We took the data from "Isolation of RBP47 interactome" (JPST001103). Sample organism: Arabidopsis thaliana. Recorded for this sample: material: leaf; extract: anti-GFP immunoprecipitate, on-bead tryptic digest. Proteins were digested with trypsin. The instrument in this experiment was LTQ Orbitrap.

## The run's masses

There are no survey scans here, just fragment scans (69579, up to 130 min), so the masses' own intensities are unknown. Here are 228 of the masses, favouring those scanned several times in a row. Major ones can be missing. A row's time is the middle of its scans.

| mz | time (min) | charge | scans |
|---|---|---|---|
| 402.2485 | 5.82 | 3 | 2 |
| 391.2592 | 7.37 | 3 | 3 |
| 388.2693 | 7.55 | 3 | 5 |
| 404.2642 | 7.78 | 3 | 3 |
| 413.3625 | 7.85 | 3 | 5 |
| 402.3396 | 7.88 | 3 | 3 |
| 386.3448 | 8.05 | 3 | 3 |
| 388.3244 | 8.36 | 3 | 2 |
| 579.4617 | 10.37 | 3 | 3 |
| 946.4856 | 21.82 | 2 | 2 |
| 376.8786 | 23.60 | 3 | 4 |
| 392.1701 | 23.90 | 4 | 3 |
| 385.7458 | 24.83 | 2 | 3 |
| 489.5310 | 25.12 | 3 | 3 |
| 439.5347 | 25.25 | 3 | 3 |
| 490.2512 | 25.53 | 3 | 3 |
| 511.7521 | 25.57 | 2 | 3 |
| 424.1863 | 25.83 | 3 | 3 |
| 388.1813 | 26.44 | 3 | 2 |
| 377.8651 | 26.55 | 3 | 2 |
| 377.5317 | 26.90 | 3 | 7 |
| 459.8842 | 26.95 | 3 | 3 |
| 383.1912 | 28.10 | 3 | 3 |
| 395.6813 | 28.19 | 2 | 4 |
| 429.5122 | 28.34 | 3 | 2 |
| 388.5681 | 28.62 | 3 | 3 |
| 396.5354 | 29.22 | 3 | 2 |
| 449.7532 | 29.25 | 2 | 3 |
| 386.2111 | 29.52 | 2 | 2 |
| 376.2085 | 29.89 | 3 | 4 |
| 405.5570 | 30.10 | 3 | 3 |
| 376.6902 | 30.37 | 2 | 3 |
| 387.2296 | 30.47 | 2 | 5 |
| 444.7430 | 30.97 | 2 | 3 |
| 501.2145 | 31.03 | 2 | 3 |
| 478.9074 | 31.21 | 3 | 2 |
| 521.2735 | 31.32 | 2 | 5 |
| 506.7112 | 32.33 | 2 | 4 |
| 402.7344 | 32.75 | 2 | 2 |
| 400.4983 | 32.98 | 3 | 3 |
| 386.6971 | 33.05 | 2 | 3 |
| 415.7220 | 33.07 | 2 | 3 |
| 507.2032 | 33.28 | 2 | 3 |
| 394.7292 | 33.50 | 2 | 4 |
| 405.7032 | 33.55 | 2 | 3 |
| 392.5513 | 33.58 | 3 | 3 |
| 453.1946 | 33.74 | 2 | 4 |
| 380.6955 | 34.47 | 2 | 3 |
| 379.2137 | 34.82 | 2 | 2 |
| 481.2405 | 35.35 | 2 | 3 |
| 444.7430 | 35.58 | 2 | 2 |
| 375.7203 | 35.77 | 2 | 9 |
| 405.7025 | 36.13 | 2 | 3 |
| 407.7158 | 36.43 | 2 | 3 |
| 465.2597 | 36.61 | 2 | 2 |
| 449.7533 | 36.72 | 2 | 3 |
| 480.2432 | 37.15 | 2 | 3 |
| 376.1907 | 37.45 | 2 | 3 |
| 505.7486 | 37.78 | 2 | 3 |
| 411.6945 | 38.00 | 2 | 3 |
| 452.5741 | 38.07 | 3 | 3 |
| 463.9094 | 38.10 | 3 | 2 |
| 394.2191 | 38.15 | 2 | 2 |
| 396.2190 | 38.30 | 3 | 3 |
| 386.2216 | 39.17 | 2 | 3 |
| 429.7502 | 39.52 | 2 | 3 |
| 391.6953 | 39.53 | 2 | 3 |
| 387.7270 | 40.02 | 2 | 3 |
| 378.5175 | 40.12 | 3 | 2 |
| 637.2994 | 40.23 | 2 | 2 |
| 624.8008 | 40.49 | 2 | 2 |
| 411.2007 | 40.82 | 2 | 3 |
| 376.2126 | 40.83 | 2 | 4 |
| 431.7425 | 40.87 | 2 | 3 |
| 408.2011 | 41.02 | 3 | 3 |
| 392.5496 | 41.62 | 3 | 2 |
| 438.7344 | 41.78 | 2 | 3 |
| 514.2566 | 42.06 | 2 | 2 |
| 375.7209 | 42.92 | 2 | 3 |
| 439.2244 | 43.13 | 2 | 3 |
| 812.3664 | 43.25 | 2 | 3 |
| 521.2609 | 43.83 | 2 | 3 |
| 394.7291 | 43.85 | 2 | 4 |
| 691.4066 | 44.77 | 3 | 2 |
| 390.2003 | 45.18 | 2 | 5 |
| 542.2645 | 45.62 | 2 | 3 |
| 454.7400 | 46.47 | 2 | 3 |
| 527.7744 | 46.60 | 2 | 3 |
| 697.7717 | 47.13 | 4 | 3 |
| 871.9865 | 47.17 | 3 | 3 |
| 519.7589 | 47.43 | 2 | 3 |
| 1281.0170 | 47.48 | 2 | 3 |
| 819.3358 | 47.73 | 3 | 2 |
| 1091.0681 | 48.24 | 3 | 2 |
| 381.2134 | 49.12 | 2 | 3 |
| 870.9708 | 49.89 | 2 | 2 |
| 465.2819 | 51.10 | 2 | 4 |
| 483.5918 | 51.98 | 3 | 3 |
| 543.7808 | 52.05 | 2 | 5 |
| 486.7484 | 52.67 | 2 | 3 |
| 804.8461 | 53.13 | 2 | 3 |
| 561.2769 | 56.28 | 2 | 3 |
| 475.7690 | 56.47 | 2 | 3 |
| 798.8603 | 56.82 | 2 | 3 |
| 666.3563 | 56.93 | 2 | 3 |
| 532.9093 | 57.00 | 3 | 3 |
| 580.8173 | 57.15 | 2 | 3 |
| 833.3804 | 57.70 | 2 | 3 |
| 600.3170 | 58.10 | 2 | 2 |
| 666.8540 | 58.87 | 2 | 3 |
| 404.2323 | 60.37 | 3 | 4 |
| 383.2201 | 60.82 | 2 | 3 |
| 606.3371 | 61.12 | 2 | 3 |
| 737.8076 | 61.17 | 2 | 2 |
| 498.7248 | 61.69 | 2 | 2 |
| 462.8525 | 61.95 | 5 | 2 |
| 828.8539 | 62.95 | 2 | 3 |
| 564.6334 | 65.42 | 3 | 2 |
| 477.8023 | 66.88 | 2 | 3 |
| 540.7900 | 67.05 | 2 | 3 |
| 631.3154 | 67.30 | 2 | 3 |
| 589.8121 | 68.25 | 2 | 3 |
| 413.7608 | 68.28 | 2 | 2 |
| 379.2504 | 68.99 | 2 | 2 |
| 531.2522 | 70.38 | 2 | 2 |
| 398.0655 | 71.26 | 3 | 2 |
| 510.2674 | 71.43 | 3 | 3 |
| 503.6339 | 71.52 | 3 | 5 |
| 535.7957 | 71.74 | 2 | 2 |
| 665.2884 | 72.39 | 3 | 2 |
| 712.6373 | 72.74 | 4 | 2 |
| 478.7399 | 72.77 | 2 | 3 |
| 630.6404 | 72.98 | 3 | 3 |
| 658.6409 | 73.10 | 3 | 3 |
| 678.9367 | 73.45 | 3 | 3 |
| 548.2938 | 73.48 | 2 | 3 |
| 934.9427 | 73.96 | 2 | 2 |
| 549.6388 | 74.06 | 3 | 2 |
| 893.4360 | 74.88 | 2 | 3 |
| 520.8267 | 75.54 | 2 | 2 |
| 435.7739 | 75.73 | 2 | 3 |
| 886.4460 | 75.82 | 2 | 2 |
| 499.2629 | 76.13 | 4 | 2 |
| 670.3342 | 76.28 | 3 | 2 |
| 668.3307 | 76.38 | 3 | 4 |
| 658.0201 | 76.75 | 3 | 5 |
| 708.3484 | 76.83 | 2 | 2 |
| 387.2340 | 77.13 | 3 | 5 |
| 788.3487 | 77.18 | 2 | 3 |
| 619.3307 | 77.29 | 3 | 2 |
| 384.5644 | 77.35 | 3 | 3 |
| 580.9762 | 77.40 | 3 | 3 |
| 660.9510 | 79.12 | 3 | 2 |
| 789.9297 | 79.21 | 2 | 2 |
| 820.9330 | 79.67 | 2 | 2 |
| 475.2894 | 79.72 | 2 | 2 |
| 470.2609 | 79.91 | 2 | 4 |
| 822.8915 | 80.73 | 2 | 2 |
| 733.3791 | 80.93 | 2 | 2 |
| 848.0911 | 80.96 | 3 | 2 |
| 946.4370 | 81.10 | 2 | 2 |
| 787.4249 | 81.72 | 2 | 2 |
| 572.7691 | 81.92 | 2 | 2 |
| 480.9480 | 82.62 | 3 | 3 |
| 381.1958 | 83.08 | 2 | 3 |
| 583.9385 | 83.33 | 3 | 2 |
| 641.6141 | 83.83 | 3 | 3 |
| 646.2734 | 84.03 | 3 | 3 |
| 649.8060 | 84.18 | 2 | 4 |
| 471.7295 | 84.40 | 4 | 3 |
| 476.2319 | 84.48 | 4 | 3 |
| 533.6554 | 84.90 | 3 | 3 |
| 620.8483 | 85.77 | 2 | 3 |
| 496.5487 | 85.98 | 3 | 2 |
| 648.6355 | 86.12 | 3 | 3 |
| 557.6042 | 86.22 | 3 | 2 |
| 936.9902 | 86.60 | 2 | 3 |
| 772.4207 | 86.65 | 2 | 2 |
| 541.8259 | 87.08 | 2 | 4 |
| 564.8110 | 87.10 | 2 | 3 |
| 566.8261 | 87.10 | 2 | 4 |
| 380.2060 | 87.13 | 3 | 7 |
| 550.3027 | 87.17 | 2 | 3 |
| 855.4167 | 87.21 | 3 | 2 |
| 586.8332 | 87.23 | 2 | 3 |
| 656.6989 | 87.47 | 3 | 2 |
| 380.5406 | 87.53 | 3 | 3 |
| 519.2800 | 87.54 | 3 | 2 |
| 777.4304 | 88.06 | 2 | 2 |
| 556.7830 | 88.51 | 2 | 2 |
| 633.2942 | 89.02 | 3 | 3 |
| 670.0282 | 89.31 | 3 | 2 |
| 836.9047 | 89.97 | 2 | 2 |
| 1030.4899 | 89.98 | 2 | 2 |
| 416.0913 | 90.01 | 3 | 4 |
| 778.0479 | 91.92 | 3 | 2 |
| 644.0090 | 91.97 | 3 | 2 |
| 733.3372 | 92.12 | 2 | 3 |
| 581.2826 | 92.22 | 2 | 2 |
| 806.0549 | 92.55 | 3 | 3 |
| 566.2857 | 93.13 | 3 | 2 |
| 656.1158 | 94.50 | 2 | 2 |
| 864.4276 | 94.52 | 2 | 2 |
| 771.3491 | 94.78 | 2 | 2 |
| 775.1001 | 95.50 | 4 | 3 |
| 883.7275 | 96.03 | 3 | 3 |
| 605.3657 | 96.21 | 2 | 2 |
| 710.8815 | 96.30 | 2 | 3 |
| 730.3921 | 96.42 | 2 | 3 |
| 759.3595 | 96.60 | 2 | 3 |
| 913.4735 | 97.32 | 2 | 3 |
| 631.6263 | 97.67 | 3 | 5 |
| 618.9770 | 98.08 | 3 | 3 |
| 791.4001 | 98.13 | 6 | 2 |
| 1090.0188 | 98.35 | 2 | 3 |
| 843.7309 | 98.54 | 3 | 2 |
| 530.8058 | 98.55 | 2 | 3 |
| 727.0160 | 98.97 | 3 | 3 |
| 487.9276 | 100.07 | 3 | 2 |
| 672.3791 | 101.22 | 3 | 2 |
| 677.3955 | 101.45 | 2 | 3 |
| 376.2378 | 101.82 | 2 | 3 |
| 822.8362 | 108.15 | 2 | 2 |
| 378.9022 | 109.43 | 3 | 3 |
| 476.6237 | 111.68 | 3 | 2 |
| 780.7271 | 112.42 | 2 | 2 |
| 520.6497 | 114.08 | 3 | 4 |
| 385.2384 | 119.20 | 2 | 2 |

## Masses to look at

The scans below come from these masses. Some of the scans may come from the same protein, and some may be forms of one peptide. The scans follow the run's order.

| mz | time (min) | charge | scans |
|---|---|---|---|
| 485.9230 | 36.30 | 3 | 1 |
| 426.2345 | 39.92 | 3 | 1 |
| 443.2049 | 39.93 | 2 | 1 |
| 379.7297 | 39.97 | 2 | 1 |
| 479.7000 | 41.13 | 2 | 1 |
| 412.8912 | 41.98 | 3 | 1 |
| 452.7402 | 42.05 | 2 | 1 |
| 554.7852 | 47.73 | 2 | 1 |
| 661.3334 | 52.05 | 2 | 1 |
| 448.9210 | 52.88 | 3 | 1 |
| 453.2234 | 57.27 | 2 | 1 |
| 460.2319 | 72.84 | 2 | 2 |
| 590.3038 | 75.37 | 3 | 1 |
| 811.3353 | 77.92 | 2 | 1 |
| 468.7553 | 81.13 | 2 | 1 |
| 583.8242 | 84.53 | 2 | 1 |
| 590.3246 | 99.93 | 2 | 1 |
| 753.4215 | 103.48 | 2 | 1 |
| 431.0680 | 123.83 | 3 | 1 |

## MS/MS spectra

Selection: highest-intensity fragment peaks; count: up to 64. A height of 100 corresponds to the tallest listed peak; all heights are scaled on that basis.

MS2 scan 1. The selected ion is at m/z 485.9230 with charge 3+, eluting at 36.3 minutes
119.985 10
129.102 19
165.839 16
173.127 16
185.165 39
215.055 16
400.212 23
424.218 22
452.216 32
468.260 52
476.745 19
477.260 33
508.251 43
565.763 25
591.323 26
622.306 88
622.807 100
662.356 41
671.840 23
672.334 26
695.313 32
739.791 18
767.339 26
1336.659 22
Putative IDs:
#1 IVLDDTHASSNKR | 0.99
Protein: Surfeit locus protein 2 (SURF2) (At5g14440, A0A178U9Q1)
Peaks accounted for:
* 622.81 = y11 2+ isotope
* 622.31 = y11 2+
* 508.25 = y9 2+
* 662.36 = y6
* 185.17 = a2
* 591.32 = y5
* 565.76 = y10 2+
* 400.21 = y7 2+
* 671.84 = y12 2+
* 424.22 = b8-H2O 2+
* 476.75 = b9 2+

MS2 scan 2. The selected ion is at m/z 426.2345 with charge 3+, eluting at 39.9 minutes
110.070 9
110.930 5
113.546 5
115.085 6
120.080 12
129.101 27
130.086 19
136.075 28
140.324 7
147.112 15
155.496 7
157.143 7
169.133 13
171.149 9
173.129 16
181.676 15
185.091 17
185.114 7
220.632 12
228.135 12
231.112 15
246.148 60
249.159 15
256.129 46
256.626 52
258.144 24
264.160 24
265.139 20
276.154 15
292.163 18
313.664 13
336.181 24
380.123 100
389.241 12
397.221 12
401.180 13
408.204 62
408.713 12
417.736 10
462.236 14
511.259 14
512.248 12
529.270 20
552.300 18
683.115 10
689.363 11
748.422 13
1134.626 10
Putative IDs:
#1 KREDPVYLEK | 0.99
Protein: Transcription initiation factor TFIID subunit 2 (TAF2, Q8LPF0)
Peaks accounted for:
* 256.63 = b4-NH3 2+
* 136.08 = Imm-Y
* 129.10 = y1-H2O
* 258.14 = y2-H2O
* 529.27 = b4
* 265.14 = b4 2+
* 130.09 = y1-NH3
* 552.30 = y4
* 276.15 = y2
* 147.11 = y1
* 511.26 = b4-H2O
* 313.66 = b5 2+
* 748.42 = y6
* 389.24 = y3
* 397.22 = b3-NH3
* 512.25 = b4-NH3

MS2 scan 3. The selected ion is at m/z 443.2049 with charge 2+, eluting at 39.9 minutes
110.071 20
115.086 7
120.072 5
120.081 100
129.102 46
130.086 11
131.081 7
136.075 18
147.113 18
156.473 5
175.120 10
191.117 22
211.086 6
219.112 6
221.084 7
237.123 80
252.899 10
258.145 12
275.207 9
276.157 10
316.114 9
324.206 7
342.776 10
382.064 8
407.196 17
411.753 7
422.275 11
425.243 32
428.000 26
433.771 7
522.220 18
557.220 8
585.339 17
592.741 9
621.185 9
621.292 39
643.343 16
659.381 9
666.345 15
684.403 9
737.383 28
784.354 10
Putative IDs:
#1 TYVDMEK | 0.99
Protein: Pentatricopeptide repeat-containing protein At1g74850, chloroplastic (PTAC2, Q9S7Q2)
Peaks accounted for:
* 237.12 = a2
* 129.10 = y1-H2O
* 621.29 = y5
* 147.11 = y1
* 522.22 = y4
* 136.08 = Imm-Y
* 407.20 = y3
* 258.15 = y2-H2O
* 130.09 = y1-NH3
* 276.16 = y2
* 784.35 = y6

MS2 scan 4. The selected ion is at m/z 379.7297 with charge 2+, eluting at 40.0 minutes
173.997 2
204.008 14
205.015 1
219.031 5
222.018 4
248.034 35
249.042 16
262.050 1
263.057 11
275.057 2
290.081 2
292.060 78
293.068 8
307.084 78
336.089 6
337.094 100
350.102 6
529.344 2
Putative IDs:
#1 TQAILGR | 0.60
Protein: AT5G66420 protein (At5g66420, Q9FJZ7), if the peptide is right
Peaks accounted for:
* 529.34 = y5

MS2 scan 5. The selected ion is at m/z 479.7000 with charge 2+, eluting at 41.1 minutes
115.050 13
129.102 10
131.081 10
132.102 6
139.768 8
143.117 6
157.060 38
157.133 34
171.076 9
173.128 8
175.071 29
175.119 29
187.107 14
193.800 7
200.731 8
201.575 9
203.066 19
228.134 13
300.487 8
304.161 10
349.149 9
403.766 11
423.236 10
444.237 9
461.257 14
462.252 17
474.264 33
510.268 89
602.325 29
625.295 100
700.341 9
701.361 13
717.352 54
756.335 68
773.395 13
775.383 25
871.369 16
Putative IDs:
#1 SDMDSTFR | 0.99
Protein: Trihelix transcription factor GTL1 (GTL1, Q9C882)
Peaks accounted for:
* 625.30 = y5
* 510.27 = y4
* 756.34 = y6
* 175.12 = y1
* 175.07 = a2
* 203.07 = b2
* 871.37 = y7
* 423.24 = y3

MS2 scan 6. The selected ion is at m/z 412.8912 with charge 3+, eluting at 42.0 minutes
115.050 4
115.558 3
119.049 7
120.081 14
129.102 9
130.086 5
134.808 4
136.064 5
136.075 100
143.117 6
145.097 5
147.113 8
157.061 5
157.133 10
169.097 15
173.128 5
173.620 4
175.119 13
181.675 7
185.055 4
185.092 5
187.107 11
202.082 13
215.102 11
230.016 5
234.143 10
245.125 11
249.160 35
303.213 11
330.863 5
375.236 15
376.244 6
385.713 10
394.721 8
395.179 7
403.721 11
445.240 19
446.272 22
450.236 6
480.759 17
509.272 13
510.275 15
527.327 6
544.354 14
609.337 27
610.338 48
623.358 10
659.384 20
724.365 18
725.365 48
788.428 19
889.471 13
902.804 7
Putative IDs:
#1 YLATEDQIRK | 0.99
Protein: DnaJ and Myb-like DNA-binding domain-containing protein (ATGLSA1, F4J6A8)
Peaks accounted for:
* 136.08 = Imm-Y
* 249.16 = a2
* 659.38 = y5
* 788.43 = y6
* 445.24 = y7 2+
* 480.76 = y8 2+
* 544.35 = y4
* 889.47 = y7
* 303.21 = y2
* 385.71 = y6-H2O 2+
* 129.10 = y1-H2O
* 147.11 = y1
* 527.33 = y4-NH3
* 130.09 = y1-NH3
Likely co-fragmented peptide: VDYAISR (2+, m/z 412.22): y1 175.12, b2 215.10, y3 375.24, y4 446.27, y5 609.34, y6 724.37

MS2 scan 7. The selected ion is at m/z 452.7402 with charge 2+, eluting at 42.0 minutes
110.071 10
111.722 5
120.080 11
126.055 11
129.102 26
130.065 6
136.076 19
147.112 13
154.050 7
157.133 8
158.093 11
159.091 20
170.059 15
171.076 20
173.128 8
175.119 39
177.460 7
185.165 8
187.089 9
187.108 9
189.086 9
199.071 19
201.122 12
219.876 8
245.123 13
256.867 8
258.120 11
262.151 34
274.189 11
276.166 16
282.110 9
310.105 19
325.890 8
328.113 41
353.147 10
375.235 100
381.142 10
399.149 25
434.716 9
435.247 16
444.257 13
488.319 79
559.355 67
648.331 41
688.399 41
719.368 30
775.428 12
Putative IDs:
#1 ESEAILSR | 0.99
Protein: Pentatricopeptide repeat-containing protein At1g74850, chloroplastic (PTAC2, Q9S7Q2)
Peaks accounted for:
* 375.24 = y3
* 488.32 = y4
* 559.36 = y5
* 328.11 = b3-H2O
* 688.40 = y6
* 175.12 = y1
* 262.15 = y2
* 399.15 = b4-H2O
* 199.07 = b2-H2O
* 245.12 = y2-NH3
* 775.43 = y7
* 201.12 = int(LS)
* 158.09 = y1-NH3
* 189.09 = a2
* 173.13 = int(LS-CO)

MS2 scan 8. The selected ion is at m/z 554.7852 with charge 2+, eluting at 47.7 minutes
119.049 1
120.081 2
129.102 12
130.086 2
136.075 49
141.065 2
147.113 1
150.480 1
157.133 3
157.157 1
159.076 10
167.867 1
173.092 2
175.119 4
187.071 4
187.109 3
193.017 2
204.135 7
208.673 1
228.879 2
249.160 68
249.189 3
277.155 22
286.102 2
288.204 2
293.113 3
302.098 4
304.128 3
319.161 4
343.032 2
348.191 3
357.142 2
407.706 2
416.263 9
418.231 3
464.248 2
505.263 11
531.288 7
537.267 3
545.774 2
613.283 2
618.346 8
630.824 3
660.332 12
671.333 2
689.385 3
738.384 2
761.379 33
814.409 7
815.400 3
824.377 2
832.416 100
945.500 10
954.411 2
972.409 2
Relative to scan 6, the neutral mass is about 128.10 Da lighter. Shifted by that mass: scan 6's y2 to 175.12 (y1 here), y4 to 416.26 (y3 here), y5 to 531.29 (y4 here), y6 to 660.33 (y5 here), y7 to 761.38 (y6 here).
Putative IDs:
#1 YLATEDQIR | 0.99
Protein: DnaJ and Myb-like DNA-binding domain-containing protein (ATGLSA1, F4J6A8)
Peaks accounted for:
* 832.42 = y7
* 249.16 = a2
* 136.08 = Imm-Y
* 761.38 = y6
* 277.16 = b2
* 660.33 = y5
* 945.50 = y8
* 416.26 = y3
* 531.29 = y4
* 814.41 = y7-H2O
* 175.12 = y1
* 348.19 = b3
* 407.71 = y7-H2O 2+
* 464.25 = y8-H2O 2+
* 288.20 = y2
* 173.09 = int(AT)

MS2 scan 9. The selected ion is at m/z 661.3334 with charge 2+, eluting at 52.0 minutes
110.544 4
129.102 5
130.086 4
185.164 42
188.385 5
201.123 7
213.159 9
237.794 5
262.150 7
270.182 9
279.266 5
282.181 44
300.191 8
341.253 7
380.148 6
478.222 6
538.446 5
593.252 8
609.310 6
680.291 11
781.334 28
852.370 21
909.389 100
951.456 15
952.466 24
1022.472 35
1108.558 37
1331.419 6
Putative IDs:
#1 LSVIGATSDSESR | 0.99
Protein: Transcription initiation factor TFIID subunit 2 (TAF2, Q8LPF0)
Peaks accounted for:
* 909.39 = y9
* 282.18 = b3-H2O
* 185.16 = int(VI-CO)
* 1022.47 = y10
* 781.33 = y7
* 852.37 = y8
* 680.29 = y6
* 213.16 = int(VI)
* 270.18 = int(VIG)
* 300.19 = b3
* 593.25 = y5
* 262.15 = y2
* 201.12 = b2
* 478.22 = y4

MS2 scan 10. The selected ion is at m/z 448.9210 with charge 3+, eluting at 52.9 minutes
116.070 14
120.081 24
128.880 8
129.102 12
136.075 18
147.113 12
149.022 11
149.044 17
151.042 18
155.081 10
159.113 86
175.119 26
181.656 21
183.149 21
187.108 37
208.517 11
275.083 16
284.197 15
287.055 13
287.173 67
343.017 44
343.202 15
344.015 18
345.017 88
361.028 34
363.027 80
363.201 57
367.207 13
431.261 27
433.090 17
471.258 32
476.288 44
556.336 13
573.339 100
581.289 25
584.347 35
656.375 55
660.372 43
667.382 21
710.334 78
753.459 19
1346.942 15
Putative IDs:
#1 KPSASITSPLSTR | 0.99
Protein: DnaJ and Myb-like DNA-binding domain-containing protein (ATGLSA1, F4J6A8)
Peaks accounted for:
* 573.34 = y5
* 287.17 = y5 2+
* 363.20 = y3
* 476.29 = y4
* 660.37 = y6
* 584.35 = b6
* 471.26 = b5
* 175.12 = y1
* 667.38 = b7-H2O
* 343.20 = b7 2+
* 367.21 = b4-NH3

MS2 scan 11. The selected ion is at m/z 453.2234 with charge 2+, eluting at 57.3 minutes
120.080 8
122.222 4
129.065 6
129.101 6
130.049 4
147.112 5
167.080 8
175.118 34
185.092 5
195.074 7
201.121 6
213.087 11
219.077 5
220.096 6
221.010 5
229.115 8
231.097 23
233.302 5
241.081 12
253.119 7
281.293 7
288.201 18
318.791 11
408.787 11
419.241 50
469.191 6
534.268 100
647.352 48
Putative IDs:
#1 EEIDMLR | 0.99
Protein: DnaJ and Myb-like DNA-binding domain-containing protein (ATGLSA1, F4J6A8)
Peaks accounted for:
* 534.27 = y4
* 419.24 = y3
* 647.35 = y5
* 175.12 = y1
* 231.10 = a2
* 288.20 = y2
* 241.08 = b2-H2O
* 229.12 = int(ID)
* 469.19 = b4-H2O
* 201.12 = int(ID-CO)

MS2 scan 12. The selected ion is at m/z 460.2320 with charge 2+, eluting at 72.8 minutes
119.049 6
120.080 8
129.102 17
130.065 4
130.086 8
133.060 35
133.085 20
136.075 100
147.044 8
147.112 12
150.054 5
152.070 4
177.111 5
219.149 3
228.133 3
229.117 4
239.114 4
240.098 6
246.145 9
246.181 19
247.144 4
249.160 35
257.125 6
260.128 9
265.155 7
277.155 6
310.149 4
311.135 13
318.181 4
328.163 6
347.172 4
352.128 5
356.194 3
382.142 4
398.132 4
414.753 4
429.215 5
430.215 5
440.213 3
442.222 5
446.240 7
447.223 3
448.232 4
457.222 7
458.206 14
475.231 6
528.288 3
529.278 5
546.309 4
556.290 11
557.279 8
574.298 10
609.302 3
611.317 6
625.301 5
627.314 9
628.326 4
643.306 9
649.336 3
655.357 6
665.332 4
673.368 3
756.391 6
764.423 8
Putative IDs:
#1 YLYDFAK | 0.45
Protein: Putative boron transporter 5 (BOR5, Q9SSG5), if the peptide is right
Peaks accounted for:
* 136.08 = Imm-Y
* 249.16 = a2
* 129.10 = y1-H2O
* 147.11 = y1
* 643.31 = y5
* 130.09 = y1-NH3
* 120.08 = Imm-F
* 277.16 = b2
* 756.39 = y6
* 625.30 = y5-H2O
* 440.21 = b3

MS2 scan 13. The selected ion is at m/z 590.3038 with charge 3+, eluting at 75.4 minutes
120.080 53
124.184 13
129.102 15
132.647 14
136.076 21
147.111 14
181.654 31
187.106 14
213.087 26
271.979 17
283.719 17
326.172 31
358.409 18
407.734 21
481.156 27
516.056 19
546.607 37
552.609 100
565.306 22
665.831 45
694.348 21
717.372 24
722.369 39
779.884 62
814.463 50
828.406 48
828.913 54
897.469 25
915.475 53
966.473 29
Putative IDs:
#1 IPDLGDENTPLKDVDK | 0.90
Protein: DnaJ and Myb-like DNA-binding domain-containing protein (ATGLSA1, F4J6A8)
Peaks accounted for:
* 552.61 = y15 3+
* 779.88 = y14 2+
* 828.91 = y15 2+ isotope
* 814.46 = y7
* 828.41 = y15 2+
* 665.83 = y12 2+
* 722.37 = y13 2+
* 326.17 = b3
* 407.73 = y7 2+
* 129.10 = y1-H2O
* 147.11 = y1

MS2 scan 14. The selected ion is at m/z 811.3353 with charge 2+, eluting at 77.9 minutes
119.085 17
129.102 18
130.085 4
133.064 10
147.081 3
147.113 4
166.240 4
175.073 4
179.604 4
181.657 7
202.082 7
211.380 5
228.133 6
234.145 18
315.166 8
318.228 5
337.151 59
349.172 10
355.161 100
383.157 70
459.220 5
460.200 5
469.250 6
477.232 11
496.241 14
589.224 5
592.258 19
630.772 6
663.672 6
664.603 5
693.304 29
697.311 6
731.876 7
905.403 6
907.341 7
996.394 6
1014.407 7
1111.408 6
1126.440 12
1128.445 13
Putative IDs: none found

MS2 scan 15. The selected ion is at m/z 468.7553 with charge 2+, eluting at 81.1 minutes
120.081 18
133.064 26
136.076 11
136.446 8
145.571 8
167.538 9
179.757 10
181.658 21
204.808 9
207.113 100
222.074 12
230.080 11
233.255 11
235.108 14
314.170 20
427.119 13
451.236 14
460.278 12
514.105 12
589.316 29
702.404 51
Putative IDs:
#1 SFLEALEK | 0.90
Protein: Trihelix transcription factor GTL1 (GTL1, Q9C882)
Peaks accounted for:
* 207.11 = a2
* 702.40 = y6
* 589.32 = y5
* 314.17 = int(LEA)
* 120.08 = Imm-F
* 235.11 = b2
* 460.28 = y4

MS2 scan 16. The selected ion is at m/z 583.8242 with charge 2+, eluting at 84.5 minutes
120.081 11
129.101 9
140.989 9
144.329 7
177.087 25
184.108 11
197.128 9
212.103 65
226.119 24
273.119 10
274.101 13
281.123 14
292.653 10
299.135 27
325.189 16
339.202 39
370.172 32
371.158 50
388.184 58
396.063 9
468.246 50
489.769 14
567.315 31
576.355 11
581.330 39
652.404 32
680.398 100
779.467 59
Putative IDs:
#1 VPQLEIVPNSA | 0.99
Protein: Alpha-S1-casein (CSN1S1, P02662, Bos taurus), a common contaminant
Peaks accounted for:
* 680.40 = b6
* 212.10 = int(PN)
* 779.47 = b7
* 388.18 = y4
* 371.16 = y4-NH3
* 468.25 = int(PQLE)
* 339.20 = int(PQL)
* 581.33 = int(PQLEI)
* 370.17 = y4-H2O
* 652.40 = a6
* 567.32 = b5
* 299.14 = int(PNS)
* 177.09 = y2
* 226.12 = int(PQ)
* 325.19 = b3
* 281.12 = int(PNS-H2O)
* 274.10 = y3-NH3
* 184.11 = int(PN-CO)
* 273.12 = y3-H2O
* 197.13 = b2

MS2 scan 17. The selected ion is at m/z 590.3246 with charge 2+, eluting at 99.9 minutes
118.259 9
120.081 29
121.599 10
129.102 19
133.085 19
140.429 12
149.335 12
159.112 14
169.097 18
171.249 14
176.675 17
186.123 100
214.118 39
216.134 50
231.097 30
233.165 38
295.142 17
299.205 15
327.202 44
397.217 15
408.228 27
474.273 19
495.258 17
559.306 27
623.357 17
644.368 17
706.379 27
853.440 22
Putative IDs:
#1 NVLFFISKPD | 0.99
Protein: Nascent polypeptide-associated complex subunit alpha-like protein 2 (At3g49470, Q94JX9)
Peaks accounted for:
* 186.12 = a2
* 216.13 = int(SK)
* 327.20 = b3
* 214.12 = b2
* 231.10 = y2
* 120.08 = Imm-F
* 408.23 = int(LFF)
* 559.31 = y5
* 706.38 = y6
* 853.44 = y7
* 474.27 = b4
* 495.26 = int(FFIS)
* 295.14 = int(FF)
* 299.21 = a3

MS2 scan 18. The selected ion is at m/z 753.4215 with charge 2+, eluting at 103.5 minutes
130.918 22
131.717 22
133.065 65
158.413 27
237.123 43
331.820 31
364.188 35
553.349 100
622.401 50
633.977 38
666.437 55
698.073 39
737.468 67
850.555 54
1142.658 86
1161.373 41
Putative IDs:
#1 TYVYELAIPIAPR | 0.90
Protein: Transcription initiation factor TFIID subunit 2 (TAF2, Q8LPF0)
Peaks accounted for:
* 553.35 = y5
* 1142.66 = y10
* 737.47 = y7
* 666.44 = y6
* 850.56 = y8
* 237.12 = a2
* 364.19 = b3

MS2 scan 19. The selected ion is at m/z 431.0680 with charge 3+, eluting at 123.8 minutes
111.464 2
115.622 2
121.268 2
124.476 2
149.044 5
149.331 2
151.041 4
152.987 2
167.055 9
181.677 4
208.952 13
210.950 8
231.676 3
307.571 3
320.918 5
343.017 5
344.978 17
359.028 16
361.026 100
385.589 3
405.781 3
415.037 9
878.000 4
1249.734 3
Putative IDs: unknown

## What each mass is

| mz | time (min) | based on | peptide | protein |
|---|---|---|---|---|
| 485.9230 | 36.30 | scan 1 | IVLDDTHASSNKR | Surfeit locus protein 2 (SURF2) (A0A178U9Q1) |
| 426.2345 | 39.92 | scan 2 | KREDPVYLEK | TAF2 |
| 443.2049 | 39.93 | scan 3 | TYVDMEK | PTAC2 |
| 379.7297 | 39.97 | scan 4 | TQAILGR (uncertain) | AT5G66420 protein (Q9FJZ7), if the peptide is right |
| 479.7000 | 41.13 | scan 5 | SDMDSTFR | GTL1 |
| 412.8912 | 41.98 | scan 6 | YLATEDQIRK | ATGLSA1 |
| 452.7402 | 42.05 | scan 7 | ESEAILSR | PTAC2 |
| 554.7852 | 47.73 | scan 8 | YLATEDQIR | ATGLSA1 |
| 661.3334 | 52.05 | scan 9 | LSVIGATSDSESR | TAF2 |
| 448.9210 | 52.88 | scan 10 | KPSASITSPLSTR | ATGLSA1 |
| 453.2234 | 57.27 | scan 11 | EEIDMLR | ATGLSA1 |
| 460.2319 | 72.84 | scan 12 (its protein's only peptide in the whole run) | YLYDFAK (only a guess) | BOR5, if the peptide is right (rests on one peptide) |
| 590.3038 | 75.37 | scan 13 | IPDLGDENTPLKDVDK | ATGLSA1 |
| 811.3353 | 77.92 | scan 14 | unassigned | - |
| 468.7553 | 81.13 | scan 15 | SFLEALEK | GTL1 |
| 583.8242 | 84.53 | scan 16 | VPQLEIVPNSA | CSN1S1 of Bos taurus, a contaminant |
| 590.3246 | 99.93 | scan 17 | NVLFFISKPD | At3g49470 |
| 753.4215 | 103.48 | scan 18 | TYVYELAIPIAPR | TAF2 |
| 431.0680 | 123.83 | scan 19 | unassigned | - |

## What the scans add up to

- Scans 2, 9 and 18: 3 peptides of Transcription initiation factor TFIID subunit 2 (TAF2, Q8LPF0). These scans cover residues 236-248, 546-558 and 1303-1312 of its 1390 residues.
- Scans 3 and 7: 2 peptides of Pentatricopeptide repeat-containing protein At1g74850, chloroplastic (PTAC2, Q9S7Q2). These scans cover residues 510-517 and 549-555 of its 862 residues.
- Scans 5 and 15: 2 peptides of Trihelix transcription factor GTL1 (GTL1, Q9C882). These scans cover residues 76-83 and 287-294 of its 587 residues.
- Scans 6, 8, 10, 11 and 13: 5 peptides of DnaJ and Myb-like DNA-binding domain-containing protein (ATGLSA1, F4J6A8). These scans cover residues 111-120, 216-231, 469-475 and 531-543 of its 647 residues.